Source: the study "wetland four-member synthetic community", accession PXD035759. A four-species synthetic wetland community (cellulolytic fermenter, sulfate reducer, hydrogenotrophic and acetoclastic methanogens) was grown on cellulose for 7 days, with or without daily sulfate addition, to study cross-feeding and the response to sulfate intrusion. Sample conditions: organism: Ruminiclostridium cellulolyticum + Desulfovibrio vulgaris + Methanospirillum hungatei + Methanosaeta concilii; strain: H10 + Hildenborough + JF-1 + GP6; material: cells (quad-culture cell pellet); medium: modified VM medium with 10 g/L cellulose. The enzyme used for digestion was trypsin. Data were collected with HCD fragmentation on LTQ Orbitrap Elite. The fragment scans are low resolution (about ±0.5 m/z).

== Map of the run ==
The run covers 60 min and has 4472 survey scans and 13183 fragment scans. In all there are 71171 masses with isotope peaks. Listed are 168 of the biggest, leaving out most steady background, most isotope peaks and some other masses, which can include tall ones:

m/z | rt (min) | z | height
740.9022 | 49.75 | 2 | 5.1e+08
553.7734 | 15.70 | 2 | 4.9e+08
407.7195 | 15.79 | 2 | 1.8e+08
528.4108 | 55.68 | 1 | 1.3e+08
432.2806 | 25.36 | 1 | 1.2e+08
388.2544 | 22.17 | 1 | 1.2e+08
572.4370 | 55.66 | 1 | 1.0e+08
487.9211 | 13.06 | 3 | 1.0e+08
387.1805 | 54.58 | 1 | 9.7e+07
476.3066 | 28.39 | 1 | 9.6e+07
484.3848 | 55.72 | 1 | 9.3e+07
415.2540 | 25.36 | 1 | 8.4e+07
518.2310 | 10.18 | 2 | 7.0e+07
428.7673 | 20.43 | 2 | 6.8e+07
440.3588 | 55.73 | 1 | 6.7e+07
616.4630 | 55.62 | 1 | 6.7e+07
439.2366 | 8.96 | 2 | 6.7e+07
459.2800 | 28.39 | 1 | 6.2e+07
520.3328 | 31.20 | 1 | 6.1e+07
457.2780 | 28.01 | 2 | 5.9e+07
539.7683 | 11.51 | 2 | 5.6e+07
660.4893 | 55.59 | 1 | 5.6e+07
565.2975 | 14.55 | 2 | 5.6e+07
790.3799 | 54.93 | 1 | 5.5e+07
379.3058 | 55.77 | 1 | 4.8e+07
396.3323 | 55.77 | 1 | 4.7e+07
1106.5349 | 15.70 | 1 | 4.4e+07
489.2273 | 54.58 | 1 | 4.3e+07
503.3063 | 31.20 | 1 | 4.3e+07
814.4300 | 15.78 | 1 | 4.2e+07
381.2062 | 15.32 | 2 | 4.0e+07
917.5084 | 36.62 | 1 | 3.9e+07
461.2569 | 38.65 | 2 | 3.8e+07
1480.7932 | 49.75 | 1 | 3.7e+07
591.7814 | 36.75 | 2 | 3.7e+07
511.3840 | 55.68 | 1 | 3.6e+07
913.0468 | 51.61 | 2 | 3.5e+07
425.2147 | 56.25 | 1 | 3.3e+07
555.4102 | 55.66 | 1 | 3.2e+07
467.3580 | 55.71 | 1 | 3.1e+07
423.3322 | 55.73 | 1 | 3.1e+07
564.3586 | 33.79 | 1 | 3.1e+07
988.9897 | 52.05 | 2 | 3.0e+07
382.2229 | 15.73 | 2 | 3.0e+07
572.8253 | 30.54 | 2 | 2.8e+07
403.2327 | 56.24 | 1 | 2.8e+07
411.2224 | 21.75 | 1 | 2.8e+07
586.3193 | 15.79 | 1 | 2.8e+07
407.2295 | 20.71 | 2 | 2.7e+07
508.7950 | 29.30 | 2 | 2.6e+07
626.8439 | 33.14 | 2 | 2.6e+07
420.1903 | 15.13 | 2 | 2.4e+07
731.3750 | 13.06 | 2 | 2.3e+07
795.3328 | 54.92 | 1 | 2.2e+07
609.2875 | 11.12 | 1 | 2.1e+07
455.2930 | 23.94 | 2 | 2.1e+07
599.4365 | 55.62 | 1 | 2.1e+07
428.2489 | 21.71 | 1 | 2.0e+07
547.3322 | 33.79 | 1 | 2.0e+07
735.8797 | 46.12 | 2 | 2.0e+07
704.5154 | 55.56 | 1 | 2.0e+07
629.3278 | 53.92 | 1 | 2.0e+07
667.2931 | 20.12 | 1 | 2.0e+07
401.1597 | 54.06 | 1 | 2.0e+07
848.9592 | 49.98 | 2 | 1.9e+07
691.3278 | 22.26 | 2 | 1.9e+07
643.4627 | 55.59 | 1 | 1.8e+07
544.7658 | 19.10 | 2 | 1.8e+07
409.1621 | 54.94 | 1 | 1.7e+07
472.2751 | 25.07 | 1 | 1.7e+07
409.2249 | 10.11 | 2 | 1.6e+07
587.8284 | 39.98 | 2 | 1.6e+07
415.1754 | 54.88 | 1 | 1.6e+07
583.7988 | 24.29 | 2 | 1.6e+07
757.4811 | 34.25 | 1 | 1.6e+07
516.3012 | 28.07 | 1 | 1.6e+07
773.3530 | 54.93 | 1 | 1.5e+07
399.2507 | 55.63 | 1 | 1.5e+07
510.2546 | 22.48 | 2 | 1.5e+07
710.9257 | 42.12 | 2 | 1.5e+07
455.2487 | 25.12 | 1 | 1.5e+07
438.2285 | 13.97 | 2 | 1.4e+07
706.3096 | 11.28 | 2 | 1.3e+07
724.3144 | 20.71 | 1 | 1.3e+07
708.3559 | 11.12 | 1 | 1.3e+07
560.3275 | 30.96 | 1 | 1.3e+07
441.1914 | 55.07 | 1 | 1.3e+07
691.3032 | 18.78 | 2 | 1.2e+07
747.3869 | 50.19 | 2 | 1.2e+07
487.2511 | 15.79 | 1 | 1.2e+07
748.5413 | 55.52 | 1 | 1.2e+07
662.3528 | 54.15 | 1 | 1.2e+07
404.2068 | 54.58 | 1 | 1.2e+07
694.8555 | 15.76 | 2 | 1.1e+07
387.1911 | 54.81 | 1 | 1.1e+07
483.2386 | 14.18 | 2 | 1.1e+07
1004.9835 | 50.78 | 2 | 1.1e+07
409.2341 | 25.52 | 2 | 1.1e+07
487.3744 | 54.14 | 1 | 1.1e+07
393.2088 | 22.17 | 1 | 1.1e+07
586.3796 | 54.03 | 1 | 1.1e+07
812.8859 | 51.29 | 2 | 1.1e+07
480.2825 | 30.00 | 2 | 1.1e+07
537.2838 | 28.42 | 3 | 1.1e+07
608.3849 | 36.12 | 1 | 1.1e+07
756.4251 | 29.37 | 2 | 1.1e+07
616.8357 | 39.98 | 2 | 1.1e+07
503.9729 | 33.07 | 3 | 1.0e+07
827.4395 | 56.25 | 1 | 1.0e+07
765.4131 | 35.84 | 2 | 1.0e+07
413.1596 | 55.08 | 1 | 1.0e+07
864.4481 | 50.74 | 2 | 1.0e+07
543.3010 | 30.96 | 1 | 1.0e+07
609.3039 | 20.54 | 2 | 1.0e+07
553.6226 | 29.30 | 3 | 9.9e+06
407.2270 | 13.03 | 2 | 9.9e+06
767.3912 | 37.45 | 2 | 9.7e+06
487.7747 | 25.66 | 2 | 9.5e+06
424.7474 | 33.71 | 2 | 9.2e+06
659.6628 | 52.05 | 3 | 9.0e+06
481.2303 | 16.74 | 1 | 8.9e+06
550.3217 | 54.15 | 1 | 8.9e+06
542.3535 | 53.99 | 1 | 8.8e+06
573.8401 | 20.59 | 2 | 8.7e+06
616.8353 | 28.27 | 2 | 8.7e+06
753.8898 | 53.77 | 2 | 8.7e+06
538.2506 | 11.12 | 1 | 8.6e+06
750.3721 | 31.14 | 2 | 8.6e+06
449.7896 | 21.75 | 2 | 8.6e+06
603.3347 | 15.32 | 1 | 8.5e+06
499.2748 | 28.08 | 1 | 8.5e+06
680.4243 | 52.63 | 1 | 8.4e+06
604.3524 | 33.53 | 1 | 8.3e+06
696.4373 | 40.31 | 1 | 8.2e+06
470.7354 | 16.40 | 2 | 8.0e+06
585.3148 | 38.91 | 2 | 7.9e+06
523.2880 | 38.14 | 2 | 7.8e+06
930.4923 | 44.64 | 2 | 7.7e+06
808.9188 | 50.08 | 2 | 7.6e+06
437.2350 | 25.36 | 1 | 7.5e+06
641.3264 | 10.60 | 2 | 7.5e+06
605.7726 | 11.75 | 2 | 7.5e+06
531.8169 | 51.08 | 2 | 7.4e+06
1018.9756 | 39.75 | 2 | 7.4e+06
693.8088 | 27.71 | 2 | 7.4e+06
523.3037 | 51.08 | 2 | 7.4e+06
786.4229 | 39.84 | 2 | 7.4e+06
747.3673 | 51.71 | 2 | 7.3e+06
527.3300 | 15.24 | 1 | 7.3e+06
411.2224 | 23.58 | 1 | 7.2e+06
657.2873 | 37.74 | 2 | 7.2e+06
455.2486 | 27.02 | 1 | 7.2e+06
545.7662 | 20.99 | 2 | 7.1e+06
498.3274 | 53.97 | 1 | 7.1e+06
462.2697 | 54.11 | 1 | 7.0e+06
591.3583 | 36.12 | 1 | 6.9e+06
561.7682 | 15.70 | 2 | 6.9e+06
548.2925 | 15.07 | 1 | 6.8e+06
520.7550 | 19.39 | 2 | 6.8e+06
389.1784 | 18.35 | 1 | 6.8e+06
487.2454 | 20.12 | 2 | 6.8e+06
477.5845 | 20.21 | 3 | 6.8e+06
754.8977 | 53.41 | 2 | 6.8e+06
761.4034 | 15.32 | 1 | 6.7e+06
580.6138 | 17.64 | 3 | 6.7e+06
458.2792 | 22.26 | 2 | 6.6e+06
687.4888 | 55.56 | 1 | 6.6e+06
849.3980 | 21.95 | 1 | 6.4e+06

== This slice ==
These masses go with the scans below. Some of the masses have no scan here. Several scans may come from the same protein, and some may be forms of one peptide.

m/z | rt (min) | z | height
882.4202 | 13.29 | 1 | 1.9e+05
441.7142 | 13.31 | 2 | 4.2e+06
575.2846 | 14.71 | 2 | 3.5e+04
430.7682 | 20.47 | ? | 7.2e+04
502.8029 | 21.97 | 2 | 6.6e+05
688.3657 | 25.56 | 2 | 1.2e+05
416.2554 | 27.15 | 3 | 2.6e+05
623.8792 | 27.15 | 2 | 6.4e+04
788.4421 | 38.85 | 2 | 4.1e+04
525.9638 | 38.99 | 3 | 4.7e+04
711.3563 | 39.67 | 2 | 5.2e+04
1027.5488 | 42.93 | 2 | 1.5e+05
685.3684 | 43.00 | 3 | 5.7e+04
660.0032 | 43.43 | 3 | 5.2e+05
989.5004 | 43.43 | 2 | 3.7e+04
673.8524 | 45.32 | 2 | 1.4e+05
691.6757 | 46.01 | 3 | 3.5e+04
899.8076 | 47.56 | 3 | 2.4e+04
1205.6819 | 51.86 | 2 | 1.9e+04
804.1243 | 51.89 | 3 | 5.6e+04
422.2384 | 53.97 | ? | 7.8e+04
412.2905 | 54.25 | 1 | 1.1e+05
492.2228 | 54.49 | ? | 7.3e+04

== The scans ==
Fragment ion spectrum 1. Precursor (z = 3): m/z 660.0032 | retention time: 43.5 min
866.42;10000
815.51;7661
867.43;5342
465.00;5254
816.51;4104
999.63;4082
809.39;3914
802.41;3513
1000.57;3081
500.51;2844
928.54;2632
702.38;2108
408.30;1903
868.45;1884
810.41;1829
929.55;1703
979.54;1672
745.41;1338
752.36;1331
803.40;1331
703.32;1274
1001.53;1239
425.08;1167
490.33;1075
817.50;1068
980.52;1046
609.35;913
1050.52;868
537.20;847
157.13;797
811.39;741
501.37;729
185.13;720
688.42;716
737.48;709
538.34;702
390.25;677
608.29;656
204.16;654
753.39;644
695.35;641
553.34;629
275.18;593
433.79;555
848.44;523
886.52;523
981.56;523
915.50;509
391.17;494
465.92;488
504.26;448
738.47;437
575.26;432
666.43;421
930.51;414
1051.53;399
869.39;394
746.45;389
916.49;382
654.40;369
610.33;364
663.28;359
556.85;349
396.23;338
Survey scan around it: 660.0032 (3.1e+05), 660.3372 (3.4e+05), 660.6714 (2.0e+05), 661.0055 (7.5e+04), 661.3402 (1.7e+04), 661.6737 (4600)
Proposed peptide: DFKPDVIIAIGGGSAM[Oxidation]DAGK, 99%
Source protein: Aldehyde-alcohol dehydrogenase (Ccel_3198, B8I0G2)
Fragment matches: 204.16: y2, 275.18: y3, 390.25: y4, 408.30: b7²⁺, 433.79: y10²⁺, 465.00: b8²⁺, 490.33: y11²⁺, 500.51: b9²⁺, 537.20: y5, 556.85: b10²⁺, 608.29: y6, 688.42: y15²⁺, 695.35: y7, 702.38: b6, 752.36: y8, 753.39: y8 13C, 809.39: y9, 810.41: y9 13C, 815.51: b7, 816.51: b7 13C, 848.44: y10-H2O, 866.42: y10, 867.43: y10 13C, 928.54: b8, 929.55: b8 13C, 979.54: y11, 980.52: y11 13C, 999.63: b9, 1000.57: b9 13C, 1050.52: y12, 1051.53: y12 13C

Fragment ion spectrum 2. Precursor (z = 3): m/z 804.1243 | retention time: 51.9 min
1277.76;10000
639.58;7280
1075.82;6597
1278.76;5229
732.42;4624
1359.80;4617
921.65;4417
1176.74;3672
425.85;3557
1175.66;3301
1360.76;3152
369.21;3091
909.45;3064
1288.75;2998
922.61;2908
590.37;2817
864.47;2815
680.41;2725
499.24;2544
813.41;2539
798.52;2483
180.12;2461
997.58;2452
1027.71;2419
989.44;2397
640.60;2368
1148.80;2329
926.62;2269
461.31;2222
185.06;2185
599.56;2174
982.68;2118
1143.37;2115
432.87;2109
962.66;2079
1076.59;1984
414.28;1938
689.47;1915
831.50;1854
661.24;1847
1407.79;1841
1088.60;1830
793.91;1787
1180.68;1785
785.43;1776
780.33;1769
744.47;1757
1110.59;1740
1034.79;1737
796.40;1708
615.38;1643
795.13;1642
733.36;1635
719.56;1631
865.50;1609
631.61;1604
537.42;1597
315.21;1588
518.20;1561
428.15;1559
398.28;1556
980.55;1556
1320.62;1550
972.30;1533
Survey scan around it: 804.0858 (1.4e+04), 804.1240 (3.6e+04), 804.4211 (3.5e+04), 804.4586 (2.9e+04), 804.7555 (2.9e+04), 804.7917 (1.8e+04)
Proposed peptide: IAEPLGVVAAIVPTTNPTSTAIFK, 90%
Source protein: Aldehyde-alcohol dehydrogenase (Ccel_3198, B8I0G2)
Fragment matches: 185.06: b2, 425.85: b9²⁺, 432.87: y8²⁺, 461.31: y4-NH3 or b10²⁺, 639.58: y12²⁺, 680.41: b7, 798.52: p-H2O³⁺, 864.47: y8, 865.50: y8 13C, 921.65: b10, 922.61: b10 13C, 1034.79: b11, 1180.68: y11, 1277.76: y12, 1278.76: y12 13C

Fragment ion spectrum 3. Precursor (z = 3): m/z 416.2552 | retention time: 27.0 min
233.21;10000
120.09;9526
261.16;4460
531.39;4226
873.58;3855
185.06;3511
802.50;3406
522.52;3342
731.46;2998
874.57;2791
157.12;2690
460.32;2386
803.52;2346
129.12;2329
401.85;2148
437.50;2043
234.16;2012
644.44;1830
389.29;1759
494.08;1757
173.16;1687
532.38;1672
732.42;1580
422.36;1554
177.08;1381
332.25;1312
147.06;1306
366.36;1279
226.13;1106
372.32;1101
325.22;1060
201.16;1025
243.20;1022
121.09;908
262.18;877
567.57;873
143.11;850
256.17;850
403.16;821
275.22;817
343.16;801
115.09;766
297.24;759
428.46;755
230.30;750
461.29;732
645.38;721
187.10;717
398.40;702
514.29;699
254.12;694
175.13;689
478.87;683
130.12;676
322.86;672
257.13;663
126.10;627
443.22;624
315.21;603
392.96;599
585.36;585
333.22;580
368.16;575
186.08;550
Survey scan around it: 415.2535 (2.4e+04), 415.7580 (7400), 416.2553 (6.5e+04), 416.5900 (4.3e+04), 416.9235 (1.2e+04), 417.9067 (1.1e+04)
Proposed peptide: IFLAASLAANKK, 99%
Source protein: Aldehyde-alcohol dehydrogenase (Ccel_3198, B8I0G2)
Fragment matches: 120.09: immonium F, 129.12: y1-H2O, 147.06: y1, 233.21: a2, 243.20: b2-H2O, 261.16: b2, 275.22: y2, 322.86: y6²⁺, 366.36: y7²⁺, 389.29: y3, 401.85: y8²⁺, 437.50: y9²⁺, 443.22: y4-NH3, 460.32: y4, 461.29: y4 13C, 494.08: y10²⁺, 514.29: y5-NH3, 531.39: y5, 532.38: y5 13C, 567.57: y11²⁺, 585.36: b6-H2O, 644.44: y6, 645.38: y6 13C, 731.46: y7, 732.42: y7 13C, 802.50: y8, 873.58: y9, 874.57: y9 13C

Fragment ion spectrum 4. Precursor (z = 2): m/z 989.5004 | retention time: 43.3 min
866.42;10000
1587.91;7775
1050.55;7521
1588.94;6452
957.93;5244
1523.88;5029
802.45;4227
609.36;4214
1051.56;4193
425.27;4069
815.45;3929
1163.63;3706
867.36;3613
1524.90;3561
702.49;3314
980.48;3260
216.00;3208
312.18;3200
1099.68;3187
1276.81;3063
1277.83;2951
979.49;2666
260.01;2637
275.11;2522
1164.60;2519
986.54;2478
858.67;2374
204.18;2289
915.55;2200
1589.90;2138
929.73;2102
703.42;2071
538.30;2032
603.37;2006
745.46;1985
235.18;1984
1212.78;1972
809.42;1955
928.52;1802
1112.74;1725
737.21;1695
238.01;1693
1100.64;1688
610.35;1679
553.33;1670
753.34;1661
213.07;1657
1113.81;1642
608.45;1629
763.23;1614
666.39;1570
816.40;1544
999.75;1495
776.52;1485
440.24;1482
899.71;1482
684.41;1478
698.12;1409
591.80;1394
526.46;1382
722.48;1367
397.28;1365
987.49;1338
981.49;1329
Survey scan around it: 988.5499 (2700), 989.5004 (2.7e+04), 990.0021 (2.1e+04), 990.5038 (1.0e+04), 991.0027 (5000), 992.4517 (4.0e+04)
Same neutral mass as scan 1, in a different charge state and at about the same time. Shared peaks include that scan's b9, y2, y3, y6, y9, y10, y11 and y12.
Proposed peptide: DFKPDVIIAIGGGSAM[Oxidation]DAGK, 99%
Source protein: Aldehyde-alcohol dehydrogenase (Ccel_3198, B8I0G2)
Fragment matches: 204.18: y2, 235.18: a2, 275.11: y3, 603.37: b5, 608.45: y6, 684.41: b6-H2O, 702.49: b6, 809.42: y9, 815.45: b7, 816.40: b7 13C, 858.67: y18²⁺, 866.42: y10, 867.36: y10 13C, 928.52: b8, 979.49: y11, 980.48: p-H2O²⁺, 999.75: b9, 1050.55: y12, 1051.56: y12 13C, 1112.74: b10, 1163.63: y13, 1164.60: y13 13C, 1276.81: y14, 1277.83: y14 13C, 1587.91: y17

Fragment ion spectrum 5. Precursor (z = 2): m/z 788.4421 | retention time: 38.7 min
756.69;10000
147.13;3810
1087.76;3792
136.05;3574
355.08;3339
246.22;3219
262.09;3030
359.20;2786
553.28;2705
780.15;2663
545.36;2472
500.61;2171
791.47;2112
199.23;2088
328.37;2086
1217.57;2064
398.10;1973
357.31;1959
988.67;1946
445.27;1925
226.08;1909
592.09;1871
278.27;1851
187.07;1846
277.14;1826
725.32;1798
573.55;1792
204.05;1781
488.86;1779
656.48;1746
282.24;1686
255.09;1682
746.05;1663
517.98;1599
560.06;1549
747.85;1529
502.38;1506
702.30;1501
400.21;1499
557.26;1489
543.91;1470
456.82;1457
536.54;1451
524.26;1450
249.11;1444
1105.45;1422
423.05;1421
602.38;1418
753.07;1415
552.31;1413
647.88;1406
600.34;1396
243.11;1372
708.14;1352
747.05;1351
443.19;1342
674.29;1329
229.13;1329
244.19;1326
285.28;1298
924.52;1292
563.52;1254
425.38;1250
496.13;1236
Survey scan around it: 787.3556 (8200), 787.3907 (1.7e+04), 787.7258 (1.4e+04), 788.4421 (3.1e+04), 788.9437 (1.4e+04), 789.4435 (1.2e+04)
Proposed peptide: KNM[Oxidation]VVNSVDTLLVK, 99%
Source protein: Aldehyde-alcohol dehydrogenase (Ccel_3198, B8I0G2)
Fragment matches: 147.13: y1, 226.08: b2-NH3, 229.13: y2-NH3, 243.11: b2, 246.22: y2, 359.20: y3, 573.55: y5, 674.29: a6, 702.30: b6, 988.67: y9, 1087.76: y10, 1217.57: b11

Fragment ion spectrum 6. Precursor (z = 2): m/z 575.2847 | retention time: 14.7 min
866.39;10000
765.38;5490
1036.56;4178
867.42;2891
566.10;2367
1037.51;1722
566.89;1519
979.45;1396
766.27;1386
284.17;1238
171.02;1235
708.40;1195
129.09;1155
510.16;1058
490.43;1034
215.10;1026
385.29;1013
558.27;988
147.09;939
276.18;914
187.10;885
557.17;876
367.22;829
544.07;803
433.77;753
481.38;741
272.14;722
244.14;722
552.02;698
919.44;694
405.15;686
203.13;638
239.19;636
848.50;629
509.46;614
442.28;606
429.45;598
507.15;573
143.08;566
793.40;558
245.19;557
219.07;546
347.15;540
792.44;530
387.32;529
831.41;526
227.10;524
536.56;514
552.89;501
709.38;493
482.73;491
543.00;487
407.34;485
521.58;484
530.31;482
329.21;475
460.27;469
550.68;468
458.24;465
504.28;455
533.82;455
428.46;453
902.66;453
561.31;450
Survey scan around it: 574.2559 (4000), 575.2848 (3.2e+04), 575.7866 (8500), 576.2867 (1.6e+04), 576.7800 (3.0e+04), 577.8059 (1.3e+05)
Proposed peptide: IGITGSTDEEK, 99%
Source protein: Aldehyde-alcohol dehydrogenase (Ccel_3198, B8I0G2)
Fragment matches: 129.09: y1-H2O, 143.08: a2, 147.09: y1, 171.02: b2, 276.18: y2, 284.17: b3, 367.22: b4-H2O, 385.29: b4, 405.15: y3, 433.77: y8²⁺, 442.28: b5, 490.43: y9²⁺, 566.10: p-H2O²⁺, 708.40: y6, 709.38: y6 13C, 765.38: y7, 766.27: y7 13C, 866.39: y8, 867.42: y8 13C, 979.45: y9, 1036.56: y10, 1037.51: y10 13C

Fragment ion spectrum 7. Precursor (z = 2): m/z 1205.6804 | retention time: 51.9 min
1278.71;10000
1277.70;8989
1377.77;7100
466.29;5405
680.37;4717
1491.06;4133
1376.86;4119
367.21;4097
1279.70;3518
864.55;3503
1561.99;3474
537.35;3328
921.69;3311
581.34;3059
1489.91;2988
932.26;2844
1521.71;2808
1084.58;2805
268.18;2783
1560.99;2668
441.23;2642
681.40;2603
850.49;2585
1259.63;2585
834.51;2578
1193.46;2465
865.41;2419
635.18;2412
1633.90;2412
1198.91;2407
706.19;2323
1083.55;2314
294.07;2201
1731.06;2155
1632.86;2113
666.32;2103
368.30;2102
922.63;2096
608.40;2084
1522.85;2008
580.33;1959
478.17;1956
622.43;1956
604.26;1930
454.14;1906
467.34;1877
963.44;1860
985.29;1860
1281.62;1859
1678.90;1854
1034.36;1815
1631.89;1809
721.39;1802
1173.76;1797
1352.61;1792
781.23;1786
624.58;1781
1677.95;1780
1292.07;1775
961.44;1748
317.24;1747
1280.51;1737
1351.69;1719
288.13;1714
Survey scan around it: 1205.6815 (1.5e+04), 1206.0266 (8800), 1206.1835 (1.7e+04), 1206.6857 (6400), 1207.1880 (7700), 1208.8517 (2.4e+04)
The same neutral mass as scan 2, at another charge and at about the same time. Recurring here: that scan's b7, b10, y8 and y12.
Proposed peptide: IAEPLGVVAAIVPTTNPTSTAIFK, 90%
Source protein: Aldehyde-alcohol dehydrogenase (Ccel_3198, B8I0G2)
Fragment matches: 294.07: y2, 478.17: y4, 581.34: b6, 666.32: y6, 680.37: b7, 681.40: b7 13C, 781.23: y15²⁺, 850.49: b9, 864.55: y8, 865.41: y8 13C, 921.69: b10, 922.63: b10 13C, 1259.63: y12-H2O, 1277.70: y12, 1376.86: y13, 1489.91: y14, 1560.99: y15, 1631.89: y16, 1632.86: y16 13C, 1731.06: y17

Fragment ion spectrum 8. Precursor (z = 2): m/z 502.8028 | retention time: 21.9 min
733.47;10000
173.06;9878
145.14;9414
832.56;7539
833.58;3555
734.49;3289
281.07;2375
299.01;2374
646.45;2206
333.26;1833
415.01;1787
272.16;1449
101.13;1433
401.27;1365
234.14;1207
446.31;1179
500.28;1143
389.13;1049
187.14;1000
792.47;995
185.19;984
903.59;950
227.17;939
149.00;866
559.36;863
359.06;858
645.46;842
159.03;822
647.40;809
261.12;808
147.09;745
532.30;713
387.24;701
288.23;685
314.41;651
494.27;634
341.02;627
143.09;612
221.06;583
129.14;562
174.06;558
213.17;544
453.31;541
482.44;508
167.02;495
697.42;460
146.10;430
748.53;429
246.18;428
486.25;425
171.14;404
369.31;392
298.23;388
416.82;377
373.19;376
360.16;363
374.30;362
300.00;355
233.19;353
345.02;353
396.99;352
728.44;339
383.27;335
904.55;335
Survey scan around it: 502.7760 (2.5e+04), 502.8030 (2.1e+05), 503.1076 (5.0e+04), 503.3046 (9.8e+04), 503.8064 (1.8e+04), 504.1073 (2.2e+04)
Proposed peptide: TAVSSIIVSK, 99%
Source protein: Aldehyde-alcohol dehydrogenase (Ccel_3198, B8I0G2)
Fragment matches: 129.14: y1-H2O, 145.14: a2, 147.09: y1, 173.06: b2, 234.14: y2, 272.16: b3, 333.26: y3, 416.82: y8²⁺, 446.31: y4, 559.36: y5 or b6, 646.45: y6, 647.40: y6 13C, 733.47: y7, 734.49: y7 13C, 832.56: y8, 833.58: y8 13C, 903.59: y9, 904.55: y9 13C

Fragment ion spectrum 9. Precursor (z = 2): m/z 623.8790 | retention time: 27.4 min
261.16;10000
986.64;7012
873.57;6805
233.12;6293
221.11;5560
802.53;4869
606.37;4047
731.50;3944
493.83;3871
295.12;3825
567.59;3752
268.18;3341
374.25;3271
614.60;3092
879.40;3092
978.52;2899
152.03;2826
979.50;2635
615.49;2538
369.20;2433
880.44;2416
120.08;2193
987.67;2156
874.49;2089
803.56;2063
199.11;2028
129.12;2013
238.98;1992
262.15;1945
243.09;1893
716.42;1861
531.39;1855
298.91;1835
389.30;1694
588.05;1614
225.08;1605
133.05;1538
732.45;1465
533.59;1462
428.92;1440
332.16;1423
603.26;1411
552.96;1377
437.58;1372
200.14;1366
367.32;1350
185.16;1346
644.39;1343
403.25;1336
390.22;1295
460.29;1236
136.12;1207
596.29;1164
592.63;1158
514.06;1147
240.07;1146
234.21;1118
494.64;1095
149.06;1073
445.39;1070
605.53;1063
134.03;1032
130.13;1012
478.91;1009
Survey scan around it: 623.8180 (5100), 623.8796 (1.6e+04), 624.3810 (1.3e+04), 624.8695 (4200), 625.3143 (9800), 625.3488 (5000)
The same neutral mass as scan 3, at another charge and at about the same time. Shared peaks include that scan's y4, y5, y6, y7, y8, y9, y10²⁺ and y11²⁺.
Proposed peptide: IFLAASLAANKK, 99%
Source protein: Aldehyde-alcohol dehydrogenase (Ccel_3198, B8I0G2)
Fragment matches: 120.08: immonium F, 129.12: y1-H2O, 233.12: a2, 243.09: b2-H2O, 261.16: b2, 374.25: b3, 389.30: y3, 445.39: b4, 460.29: y4, 493.83: y10²⁺, 531.39: y5, 567.59: y11²⁺, 603.26: b6, 614.60: p-H2O²⁺, 644.39: y6, 716.42: b7, 731.50: y7, 732.45: y7 13C, 802.53: y8, 803.56: y8 13C, 873.57: y9, 874.49: y9 13C, 986.64: y10, 987.67: y10 13C

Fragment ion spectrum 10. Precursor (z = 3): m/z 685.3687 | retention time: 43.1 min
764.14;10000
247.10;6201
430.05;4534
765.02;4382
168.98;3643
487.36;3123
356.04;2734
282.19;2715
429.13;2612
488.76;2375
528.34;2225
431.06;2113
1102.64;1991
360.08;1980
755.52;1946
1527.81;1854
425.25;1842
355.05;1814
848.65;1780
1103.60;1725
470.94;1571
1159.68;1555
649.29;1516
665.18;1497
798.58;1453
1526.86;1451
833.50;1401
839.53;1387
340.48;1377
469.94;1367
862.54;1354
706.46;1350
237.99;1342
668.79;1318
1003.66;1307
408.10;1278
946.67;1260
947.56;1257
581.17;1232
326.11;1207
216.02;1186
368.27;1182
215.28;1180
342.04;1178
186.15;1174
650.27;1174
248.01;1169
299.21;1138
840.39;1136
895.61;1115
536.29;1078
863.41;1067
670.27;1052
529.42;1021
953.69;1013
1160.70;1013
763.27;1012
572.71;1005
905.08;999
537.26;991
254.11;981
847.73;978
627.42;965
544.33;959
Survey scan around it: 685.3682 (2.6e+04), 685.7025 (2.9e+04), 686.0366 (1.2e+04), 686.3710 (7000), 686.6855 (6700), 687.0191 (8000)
Proposed peptide: AAYSSGKPAIGVGPGNVPAIID, 99%
Source protein: Aldehyde-alcohol dehydrogenase (Ccel_3198, B8I0G2)
Fragment matches: 247.10: y2, 360.08: y3, 528.34: y5, 529.42: y5 13C, 627.42: y6, 665.18: b7, 764.14: b17²⁺, 798.58: y8, 833.50: b9, 895.61: y9 or b20-H2O²⁺, 946.67: b10, 1003.66: b11, 1102.64: b12, 1103.60: b12 13C, 1159.68: b13, 1160.70: b13 13C, 1526.86: b17

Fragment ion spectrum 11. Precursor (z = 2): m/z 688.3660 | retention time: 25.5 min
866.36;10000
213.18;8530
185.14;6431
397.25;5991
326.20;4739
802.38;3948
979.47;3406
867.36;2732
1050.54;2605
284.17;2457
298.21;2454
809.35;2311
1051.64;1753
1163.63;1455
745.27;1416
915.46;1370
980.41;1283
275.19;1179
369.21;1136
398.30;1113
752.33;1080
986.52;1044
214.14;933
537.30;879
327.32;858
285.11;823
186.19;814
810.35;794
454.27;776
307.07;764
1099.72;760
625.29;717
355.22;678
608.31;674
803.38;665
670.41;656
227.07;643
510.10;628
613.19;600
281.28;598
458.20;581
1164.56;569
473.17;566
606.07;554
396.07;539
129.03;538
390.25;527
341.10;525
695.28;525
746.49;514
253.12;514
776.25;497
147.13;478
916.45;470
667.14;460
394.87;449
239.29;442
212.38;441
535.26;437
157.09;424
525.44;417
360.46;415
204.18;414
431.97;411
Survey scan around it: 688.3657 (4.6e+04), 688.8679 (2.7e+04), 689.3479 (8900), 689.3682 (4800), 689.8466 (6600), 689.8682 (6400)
Relative to scan 4, this peptide measures about 602.27 Da lighter. Shared peaks include scan 4's y2, y3, y6, y9, y10, y11, y12 and y13. Moved by the same mass: that scan's b7 to 213.18 (b2 here), b8 to 326.20 (b3 here), b9 to 397.25 (b4 here).
Proposed peptide: VIIAIGGGSAM[Oxidation]DAGK, 99%
Source protein: Aldehyde-alcohol dehydrogenase (Ccel_3198, B8I0G2)
Fragment matches: 129.03: y1-H2O, 147.13: y1, 185.14: a2, 204.18: y2, 213.18: b2, 275.19: y3, 298.21: a3, 326.20: b3, 369.21: a4, 390.25: y4, 397.25: b4, 398.30: b4 13C, 537.30: y5, 608.31: y6, 695.28: y7, 752.33: y8, 809.35: y9, 810.35: y9 13C, 866.36: y10, 867.36: y10 13C, 979.47: y11, 980.41: y11 13C, 986.52: b11, 1050.54: y12, 1051.64: y12 13C, 1163.63: y13, 1164.56: y13 13C

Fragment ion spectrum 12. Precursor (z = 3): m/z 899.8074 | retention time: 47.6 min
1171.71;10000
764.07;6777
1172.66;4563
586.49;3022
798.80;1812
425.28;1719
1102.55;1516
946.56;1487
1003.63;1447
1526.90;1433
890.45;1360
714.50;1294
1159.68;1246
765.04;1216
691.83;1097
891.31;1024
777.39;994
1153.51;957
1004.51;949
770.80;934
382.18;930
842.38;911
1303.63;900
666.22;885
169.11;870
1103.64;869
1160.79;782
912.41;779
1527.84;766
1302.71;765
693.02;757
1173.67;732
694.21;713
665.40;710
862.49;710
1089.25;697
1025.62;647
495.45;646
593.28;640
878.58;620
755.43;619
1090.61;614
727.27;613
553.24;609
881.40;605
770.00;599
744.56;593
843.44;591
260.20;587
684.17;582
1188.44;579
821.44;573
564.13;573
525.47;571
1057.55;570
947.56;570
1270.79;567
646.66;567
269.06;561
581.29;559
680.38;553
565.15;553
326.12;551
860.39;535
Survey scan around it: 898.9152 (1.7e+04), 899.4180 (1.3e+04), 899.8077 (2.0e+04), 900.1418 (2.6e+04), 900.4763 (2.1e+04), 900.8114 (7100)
Against scan 10, this peptide measures about 643.32 Da heavier. Recurring here: that scan's b7, b10, b12, b13, b17 and b17²⁺. Moved by the same mass: scan 10's y2 to 890.45 (y8 here), y5 to 1171.71 (y11 here), y6 to 1270.79 (y12 here).
Proposed peptide: AAYSSGKPAIGVGPGNVPAIIDESADIK, 90%
Source protein: Aldehyde-alcohol dehydrogenase (Ccel_3198, B8I0G2)
Fragment matches: 260.20: y2, 382.18: b8²⁺, 586.49: y11²⁺, 665.40: b7, 714.50: b16²⁺, 764.07: b17²⁺, 770.00: y15²⁺, 777.39: y7, 798.80: y16²⁺, 890.45: y8, 946.56: b10, 947.56: b10 13C, 1003.63: y9 or b11, 1057.55: y10-NH3, 1102.55: b12, 1103.64: b12 13C, 1153.51: y24²⁺ or b25-H2O²⁺, 1159.68: b13, 1160.79: b13 13C, 1171.71: y11, 1172.66: y11 13C, 1270.79: y12, 1526.90: b17, 1527.84: b17 13C

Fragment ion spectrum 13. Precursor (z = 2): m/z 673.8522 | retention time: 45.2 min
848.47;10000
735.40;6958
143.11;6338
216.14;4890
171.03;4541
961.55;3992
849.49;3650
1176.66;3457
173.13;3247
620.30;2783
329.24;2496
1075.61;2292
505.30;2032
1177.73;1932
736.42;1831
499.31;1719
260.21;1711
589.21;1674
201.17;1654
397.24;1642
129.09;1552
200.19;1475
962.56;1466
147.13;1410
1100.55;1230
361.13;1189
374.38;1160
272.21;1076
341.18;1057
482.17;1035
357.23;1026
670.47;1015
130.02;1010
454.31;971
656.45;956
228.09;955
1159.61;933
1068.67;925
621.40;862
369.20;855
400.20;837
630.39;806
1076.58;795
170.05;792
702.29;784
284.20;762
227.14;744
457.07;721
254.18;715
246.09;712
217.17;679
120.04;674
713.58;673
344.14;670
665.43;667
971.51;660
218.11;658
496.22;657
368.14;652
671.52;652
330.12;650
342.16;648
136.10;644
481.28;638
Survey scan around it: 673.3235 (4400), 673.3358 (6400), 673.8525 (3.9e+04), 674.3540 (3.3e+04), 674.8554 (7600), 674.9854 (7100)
Proposed peptide: AVTNLLDDMNIK, 99%
Source protein: Aldehyde-alcohol dehydrogenase (Ccel_3198, B8I0G2)
Fragment matches: 129.09: y1-H2O, 143.11: a2, 147.13: y1, 171.03: b2, 254.18: b3-H2O, 260.21: y2, 272.21: b3, 357.23: y3-NH3, 369.20: b4-NH3, 374.38: y3, 482.17: b5-NH3, 499.31: b5, 505.30: y4, 620.30: y5, 621.40: y5 13C, 735.40: y6, 736.42: y6 13C, 848.47: y7, 849.49: y7 13C, 961.55: y8, 962.56: y8 13C, 1075.61: y9, 1076.58: y9 13C, 1159.61: y10-NH3, 1176.66: y10, 1177.73: y10 13C

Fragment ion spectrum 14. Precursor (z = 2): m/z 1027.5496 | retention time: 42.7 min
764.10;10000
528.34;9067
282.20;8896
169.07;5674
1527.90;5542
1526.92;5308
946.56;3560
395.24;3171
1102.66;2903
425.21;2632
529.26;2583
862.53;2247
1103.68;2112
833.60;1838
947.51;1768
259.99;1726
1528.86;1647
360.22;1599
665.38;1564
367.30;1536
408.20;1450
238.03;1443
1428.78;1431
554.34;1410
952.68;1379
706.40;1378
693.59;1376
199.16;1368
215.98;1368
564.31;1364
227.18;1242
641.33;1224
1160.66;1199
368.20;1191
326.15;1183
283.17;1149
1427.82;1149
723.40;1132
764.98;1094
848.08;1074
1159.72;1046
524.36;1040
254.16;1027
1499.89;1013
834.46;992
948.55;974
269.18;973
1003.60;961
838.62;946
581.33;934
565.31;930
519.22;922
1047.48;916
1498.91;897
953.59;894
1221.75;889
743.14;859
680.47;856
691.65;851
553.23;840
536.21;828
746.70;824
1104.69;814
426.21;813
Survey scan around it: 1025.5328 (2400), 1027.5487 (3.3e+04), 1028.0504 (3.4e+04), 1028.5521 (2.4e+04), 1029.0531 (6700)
The same neutral mass as scan 10, in a different charge state and at about the same time. The peaks in common include scan 10's b10, b11, b12, b13, b17, b17²⁺, y3 and y5.
Proposed peptide: AAYSSGKPAIGVGPGNVPAIID, 90%
Source protein: Aldehyde-alcohol dehydrogenase (Ccel_3198, B8I0G2)
Fragment matches: 360.22: y3, 519.22: b6-H2O, 528.34: y5, 529.26: y5 13C, 665.38: b7, 764.10: b17²⁺, 833.60: b9, 834.46: b9 13C, 848.08: b19²⁺, 946.56: b10, 947.51: b10 13C, 952.68: y10, 953.59: y10 13C, 1003.60: b11, 1102.66: b12, 1103.68: b12 13C, 1159.72: b13, 1221.75: y13, 1427.82: b16, 1499.89: y16-H2O, 1526.92: b17, 1527.90: b17 13C

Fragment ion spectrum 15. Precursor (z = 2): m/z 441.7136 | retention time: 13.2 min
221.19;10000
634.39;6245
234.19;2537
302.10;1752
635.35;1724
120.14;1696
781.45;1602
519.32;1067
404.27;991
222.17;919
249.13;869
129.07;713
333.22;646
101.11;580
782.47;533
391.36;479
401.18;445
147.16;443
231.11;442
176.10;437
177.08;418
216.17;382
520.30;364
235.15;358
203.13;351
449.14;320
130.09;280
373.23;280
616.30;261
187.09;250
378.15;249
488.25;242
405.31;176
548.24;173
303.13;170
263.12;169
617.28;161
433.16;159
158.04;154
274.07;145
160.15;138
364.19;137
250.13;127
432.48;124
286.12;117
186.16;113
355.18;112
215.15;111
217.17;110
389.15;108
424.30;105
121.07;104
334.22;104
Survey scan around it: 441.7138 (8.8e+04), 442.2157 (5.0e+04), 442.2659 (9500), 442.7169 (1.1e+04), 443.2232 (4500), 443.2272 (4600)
Proposed peptide: TFDDAVSK, 99%
Source protein: Aldehyde-alcohol dehydrogenase (Ccel_3198, B8I0G2)
Fragment matches: 120.14: immonium F, 129.07: y1-H2O, 147.16: y1, 216.17: y2-H2O, 221.19: a2, 231.11: b2-H2O, 234.19: y2, 249.13: b2, 333.22: y3, 391.36: y7²⁺, 404.27: y4, 405.31: y4 13C, 519.32: y5, 520.30: y5 13C, 616.30: y6-H2O, 634.39: y6, 635.35: y6 13C, 781.45: y7, 782.47: y7 13C

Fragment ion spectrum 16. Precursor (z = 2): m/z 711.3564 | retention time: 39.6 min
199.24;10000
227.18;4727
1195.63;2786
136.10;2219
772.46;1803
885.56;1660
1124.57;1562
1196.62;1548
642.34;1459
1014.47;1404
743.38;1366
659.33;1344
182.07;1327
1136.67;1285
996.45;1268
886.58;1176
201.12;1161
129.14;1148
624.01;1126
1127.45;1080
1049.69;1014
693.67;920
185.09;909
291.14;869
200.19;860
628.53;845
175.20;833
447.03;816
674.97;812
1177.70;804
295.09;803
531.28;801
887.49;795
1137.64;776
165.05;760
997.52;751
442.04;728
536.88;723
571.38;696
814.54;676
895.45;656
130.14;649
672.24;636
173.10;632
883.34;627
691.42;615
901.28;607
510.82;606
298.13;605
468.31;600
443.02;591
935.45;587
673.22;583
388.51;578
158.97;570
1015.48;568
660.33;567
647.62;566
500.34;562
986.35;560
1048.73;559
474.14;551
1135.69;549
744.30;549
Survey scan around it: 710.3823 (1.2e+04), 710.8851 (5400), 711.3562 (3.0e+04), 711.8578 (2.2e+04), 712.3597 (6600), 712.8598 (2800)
Proposed peptide: LIADGGFGHTASLY, 85%
Source protein: Aldehyde-alcohol dehydrogenase (Ccel_3198, B8I0G2)
Fragment matches: 136.10: immonium Y, 165.05: y1-NH3, 182.07: y1, 199.24: a2, 227.18: b2, 295.09: y2, 298.13: b3, 691.42: y6, 895.45: y8, 1124.57: y11, 1127.45: b12, 1195.63: y12, 1196.62: y12 13C

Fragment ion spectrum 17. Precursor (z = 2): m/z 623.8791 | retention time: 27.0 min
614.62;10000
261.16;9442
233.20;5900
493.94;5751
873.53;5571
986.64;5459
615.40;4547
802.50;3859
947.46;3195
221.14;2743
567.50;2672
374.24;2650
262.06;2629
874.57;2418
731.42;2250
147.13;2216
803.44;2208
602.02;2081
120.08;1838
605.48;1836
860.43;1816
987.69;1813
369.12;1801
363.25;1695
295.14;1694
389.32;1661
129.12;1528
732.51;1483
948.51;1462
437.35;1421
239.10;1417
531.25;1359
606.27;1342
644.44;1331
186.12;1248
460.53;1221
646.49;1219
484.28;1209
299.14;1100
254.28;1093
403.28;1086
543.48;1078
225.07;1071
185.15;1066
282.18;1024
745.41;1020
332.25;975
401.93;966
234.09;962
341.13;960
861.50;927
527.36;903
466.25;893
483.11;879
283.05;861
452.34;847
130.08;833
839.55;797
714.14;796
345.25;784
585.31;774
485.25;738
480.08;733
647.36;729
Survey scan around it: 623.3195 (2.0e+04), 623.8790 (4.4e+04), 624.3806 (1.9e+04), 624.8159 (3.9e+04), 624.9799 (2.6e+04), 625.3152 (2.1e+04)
Same neutral mass as scan 3, at another charge and at about the same time. Shared peaks include that scan's y6, y7, y8, y8²⁺, y9, y9²⁺, y10²⁺ and y11²⁺.
Proposed peptide: IFLAASLAANKK, 99%
Source protein: Aldehyde-alcohol dehydrogenase (Ccel_3198, B8I0G2)
Fragment matches: 120.08: immonium F, 129.12: y1-H2O, 147.13: y1, 233.20: a2, 261.16: b2, 374.24: b3, 389.32: y3, 401.93: y8²⁺, 437.35: y9²⁺, 493.94: y10²⁺, 531.25: y5, 567.50: y11²⁺, 585.31: b6-H2O, 614.62: p-H2O²⁺, 644.44: y6, 731.42: y7, 802.50: y8, 803.44: y8 13C, 873.53: y9, 874.57: y9 13C, 986.64: y10, 987.69: y10 13C

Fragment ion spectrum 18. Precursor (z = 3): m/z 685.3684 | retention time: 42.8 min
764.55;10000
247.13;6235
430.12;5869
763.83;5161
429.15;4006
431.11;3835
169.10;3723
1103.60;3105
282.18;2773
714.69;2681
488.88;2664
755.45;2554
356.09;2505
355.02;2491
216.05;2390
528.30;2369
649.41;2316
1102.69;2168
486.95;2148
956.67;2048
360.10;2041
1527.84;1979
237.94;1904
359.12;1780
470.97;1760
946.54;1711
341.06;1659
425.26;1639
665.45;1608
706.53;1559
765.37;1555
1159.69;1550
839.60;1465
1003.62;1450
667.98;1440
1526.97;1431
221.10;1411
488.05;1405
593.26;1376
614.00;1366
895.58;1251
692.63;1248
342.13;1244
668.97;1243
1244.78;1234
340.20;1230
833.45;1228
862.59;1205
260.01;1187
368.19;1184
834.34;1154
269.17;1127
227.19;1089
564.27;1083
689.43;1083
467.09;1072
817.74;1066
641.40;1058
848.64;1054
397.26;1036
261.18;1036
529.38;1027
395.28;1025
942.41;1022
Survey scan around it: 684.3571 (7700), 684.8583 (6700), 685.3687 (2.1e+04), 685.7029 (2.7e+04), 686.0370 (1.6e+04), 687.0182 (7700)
Same precursor as scan 10 and at about the same time. Recurring here: that scan's b11, b12, b13, b17, b17²⁺, y2, y3 and y5.
Proposed peptide: AAYSSGKPAIGVGPGNVPAIID, 99%
Source protein: Aldehyde-alcohol dehydrogenase (Ccel_3198, B8I0G2)
Fragment matches: 247.13: y2, 360.10: y3, 528.30: y5, 529.38: y5 13C, 665.45: b7, 714.69: b16²⁺, 763.83: b17²⁺, 833.45: b9, 895.58: y9, 946.54: b10, 956.67: y20²⁺, 1003.62: b11, 1102.69: b12, 1159.69: b13, 1526.97: b17

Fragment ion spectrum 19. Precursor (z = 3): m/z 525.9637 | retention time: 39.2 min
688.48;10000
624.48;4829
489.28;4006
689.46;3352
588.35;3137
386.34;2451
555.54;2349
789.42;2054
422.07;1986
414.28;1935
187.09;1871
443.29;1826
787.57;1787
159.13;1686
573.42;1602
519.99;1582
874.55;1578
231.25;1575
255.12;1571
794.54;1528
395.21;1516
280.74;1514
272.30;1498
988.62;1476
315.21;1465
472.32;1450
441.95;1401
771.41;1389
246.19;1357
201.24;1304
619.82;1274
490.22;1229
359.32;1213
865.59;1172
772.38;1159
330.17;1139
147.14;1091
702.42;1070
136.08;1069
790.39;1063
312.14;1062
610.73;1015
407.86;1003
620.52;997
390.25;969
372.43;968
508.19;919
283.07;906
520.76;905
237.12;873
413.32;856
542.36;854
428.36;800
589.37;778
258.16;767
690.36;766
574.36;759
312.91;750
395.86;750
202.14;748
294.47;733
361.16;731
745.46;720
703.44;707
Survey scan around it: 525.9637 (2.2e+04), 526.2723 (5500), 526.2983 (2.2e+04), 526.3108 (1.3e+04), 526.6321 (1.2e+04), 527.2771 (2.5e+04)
Same neutral mass as scan 5, in a different charge state and at about the same time. The peaks in common include that scan's b6, y1, y2, y3, y5 and y9.
Proposed peptide: KNM[Oxidation]VVNSVDTLLVK, 99%
Source protein: Aldehyde-alcohol dehydrogenase (Ccel_3198, B8I0G2)
Fragment matches: 147.14: y1, 246.19: y2, 359.32: y3, 390.25: b3, 395.21: b7²⁺, 472.32: y4, 489.28: b4, 490.22: b4 13C, 519.99: p-H2O³⁺, 573.42: y5, 574.36: y5 13C, 588.35: b5, 589.37: b5 13C, 688.48: y6, 689.46: y6 13C, 702.42: b6, 771.41: b7-H2O, 787.57: y7, 789.42: b7, 790.39: b7 13C, 874.55: y8, 988.62: y9

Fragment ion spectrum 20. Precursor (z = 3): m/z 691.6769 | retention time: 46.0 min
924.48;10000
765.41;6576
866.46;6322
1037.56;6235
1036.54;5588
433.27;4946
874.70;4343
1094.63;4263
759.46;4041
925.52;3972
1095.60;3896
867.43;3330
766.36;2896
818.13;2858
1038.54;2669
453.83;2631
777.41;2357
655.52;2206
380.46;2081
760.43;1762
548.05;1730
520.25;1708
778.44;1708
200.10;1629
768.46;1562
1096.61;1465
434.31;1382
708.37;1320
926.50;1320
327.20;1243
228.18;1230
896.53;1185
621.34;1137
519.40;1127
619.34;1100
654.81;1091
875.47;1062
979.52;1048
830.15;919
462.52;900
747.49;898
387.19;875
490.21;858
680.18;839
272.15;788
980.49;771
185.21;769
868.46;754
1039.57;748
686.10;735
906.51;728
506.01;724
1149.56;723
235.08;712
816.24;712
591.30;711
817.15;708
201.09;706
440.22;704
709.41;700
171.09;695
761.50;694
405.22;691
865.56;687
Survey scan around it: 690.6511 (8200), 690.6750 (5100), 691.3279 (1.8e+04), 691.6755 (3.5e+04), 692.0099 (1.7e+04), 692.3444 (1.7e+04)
Compared with scan 6, this peptide measures about 923.45 Da heavier. Recurring here: that scan's y3, y6, y7, y8, y9, y9²⁺ and y10. Shifted by that mass: scan 6's b2 to 1094.63 (b10 here).
Proposed peptide: RYAEVASFIGITGSTDEEK, 99%
Source protein: Aldehyde-alcohol dehydrogenase (Ccel_3198, B8I0G2)
Fragment matches: 387.19: y3-H2O, 405.22: y3, 490.21: y9²⁺, 520.25: y4 or b4, 548.05: b10²⁺, 591.30: a5, 619.34: b5, 621.34: y5, 654.81: b12²⁺, 708.37: y6, 709.41: y6 13C, 759.46: b7-H2O, 765.41: y7, 766.36: y7 13C, 768.46: b15-H2O²⁺ or y15-H2O²⁺, 866.46: y8, 867.43: y8 13C, 896.53: a8, 906.51: b8-H2O, 924.48: b8, 925.52: b8 13C, 979.52: y9, 980.49: y9 13C, 1036.54: y10, 1037.56: b9, 1038.54: b9 13C, 1094.63: b10, 1149.56: y11

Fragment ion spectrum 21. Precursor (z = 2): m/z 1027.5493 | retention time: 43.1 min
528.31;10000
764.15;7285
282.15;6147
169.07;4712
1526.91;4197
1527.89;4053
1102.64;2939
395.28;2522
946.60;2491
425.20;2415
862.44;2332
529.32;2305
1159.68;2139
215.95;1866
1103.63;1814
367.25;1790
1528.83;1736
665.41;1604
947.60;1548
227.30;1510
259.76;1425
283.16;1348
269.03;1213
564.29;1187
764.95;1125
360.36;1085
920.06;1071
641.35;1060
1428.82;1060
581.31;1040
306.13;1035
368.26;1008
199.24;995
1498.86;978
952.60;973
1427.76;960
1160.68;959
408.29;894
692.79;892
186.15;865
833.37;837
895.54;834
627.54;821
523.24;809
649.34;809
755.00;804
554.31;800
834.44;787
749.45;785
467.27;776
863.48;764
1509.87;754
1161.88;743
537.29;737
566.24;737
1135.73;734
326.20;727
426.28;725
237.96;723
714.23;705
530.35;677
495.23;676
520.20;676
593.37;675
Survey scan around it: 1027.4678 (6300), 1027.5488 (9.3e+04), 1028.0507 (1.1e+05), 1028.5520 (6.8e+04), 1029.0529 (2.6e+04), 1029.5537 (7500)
Same neutral mass as scan 10, at another charge and at about the same time. Shared peaks include that scan's b10, b12, b13, b17, b17²⁺, y3, y5 and y6.
Proposed peptide: AAYSSGKPAIGVGPGNVPAIID, 90%
Source protein: Aldehyde-alcohol dehydrogenase (Ccel_3198, B8I0G2)
Fragment matches: 306.13: b3, 360.36: y3, 520.20: b6-NH3, 528.31: y5, 529.32: y5 13C, 537.29: b6, 627.54: y6, 665.41: b7, 764.15: b17²⁺, 833.37: b9, 895.54: y9, 946.60: b10, 947.60: b10 13C, 952.60: y10, 1102.64: b12, 1103.63: b12 13C, 1159.68: b13, 1160.68: b13 13C, 1427.76: b16, 1428.82: b16 13C, 1498.86: a17, 1509.87: b17-NH3, 1526.91: b17, 1527.89: b17 13C

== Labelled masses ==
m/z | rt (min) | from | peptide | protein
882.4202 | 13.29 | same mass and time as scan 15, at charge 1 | TFDDAVSK | Aldehyde-alcohol dehydrogenase (B8I0G2)
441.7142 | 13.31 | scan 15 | TFDDAVSK | Aldehyde-alcohol dehydrogenase (B8I0G2)
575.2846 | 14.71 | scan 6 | IGITGSTDEEK | Aldehyde-alcohol dehydrogenase (B8I0G2)
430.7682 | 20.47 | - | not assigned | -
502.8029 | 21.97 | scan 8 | TAVSSIIVSK | Aldehyde-alcohol dehydrogenase (B8I0G2)
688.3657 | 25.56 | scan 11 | VIIAIGGGSAM[Oxidation]DAGK | Aldehyde-alcohol dehydrogenase (B8I0G2)
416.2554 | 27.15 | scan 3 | IFLAASLAANKK | Aldehyde-alcohol dehydrogenase (B8I0G2)
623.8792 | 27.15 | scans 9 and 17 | IFLAASLAANKK | Aldehyde-alcohol dehydrogenase (B8I0G2)
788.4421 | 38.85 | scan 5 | KNM[Oxidation]VVNSVDTLLVK | Aldehyde-alcohol dehydrogenase (B8I0G2)
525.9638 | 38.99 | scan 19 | KNM[Oxidation]VVNSVDTLLVK | Aldehyde-alcohol dehydrogenase (B8I0G2)
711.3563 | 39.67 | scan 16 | LIADGGFGHTASLY | Aldehyde-alcohol dehydrogenase (B8I0G2)
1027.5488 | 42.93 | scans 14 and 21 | AAYSSGKPAIGVGPGNVPAIID | Aldehyde-alcohol dehydrogenase (B8I0G2)
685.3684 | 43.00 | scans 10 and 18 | AAYSSGKPAIGVGPGNVPAIID | Aldehyde-alcohol dehydrogenase (B8I0G2)
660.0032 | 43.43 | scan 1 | DFKPDVIIAIGGGSAM[Oxidation]DAGK | Aldehyde-alcohol dehydrogenase (B8I0G2)
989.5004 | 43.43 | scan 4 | DFKPDVIIAIGGGSAM[Oxidation]DAGK | Aldehyde-alcohol dehydrogenase (B8I0G2)
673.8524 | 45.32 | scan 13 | AVTNLLDDMNIK | Aldehyde-alcohol dehydrogenase (B8I0G2)
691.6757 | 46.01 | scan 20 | RYAEVASFIGITGSTDEEK | Aldehyde-alcohol dehydrogenase (B8I0G2)
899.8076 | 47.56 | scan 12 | AAYSSGKPAIGVGPGNVPAIIDESADIK | Aldehyde-alcohol dehydrogenase (B8I0G2)
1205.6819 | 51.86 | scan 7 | IAEPLGVVAAIVPTTNPTSTAIFK | Aldehyde-alcohol dehydrogenase (B8I0G2)
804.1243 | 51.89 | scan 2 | IAEPLGVVAAIVPTTNPTSTAIFK | Aldehyde-alcohol dehydrogenase (B8I0G2)
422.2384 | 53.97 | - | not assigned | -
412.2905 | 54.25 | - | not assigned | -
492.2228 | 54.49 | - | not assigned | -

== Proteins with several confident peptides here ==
- Scans 1, 2, 3, 4, 5, 6, 7, 8, 9, 10, 11, 12, 13, 14, 15, 16, 17, 18, 19, 20 and 21: 13 peptides of Aldehyde-alcohol dehydrogenase (Ccel_3198, B8I0G2). These scans cover residues 4-17, 39-50, 105-128, 204-241, 351-358, 362-375, 502-513, 538-557 and 778-796 of its 867 residues.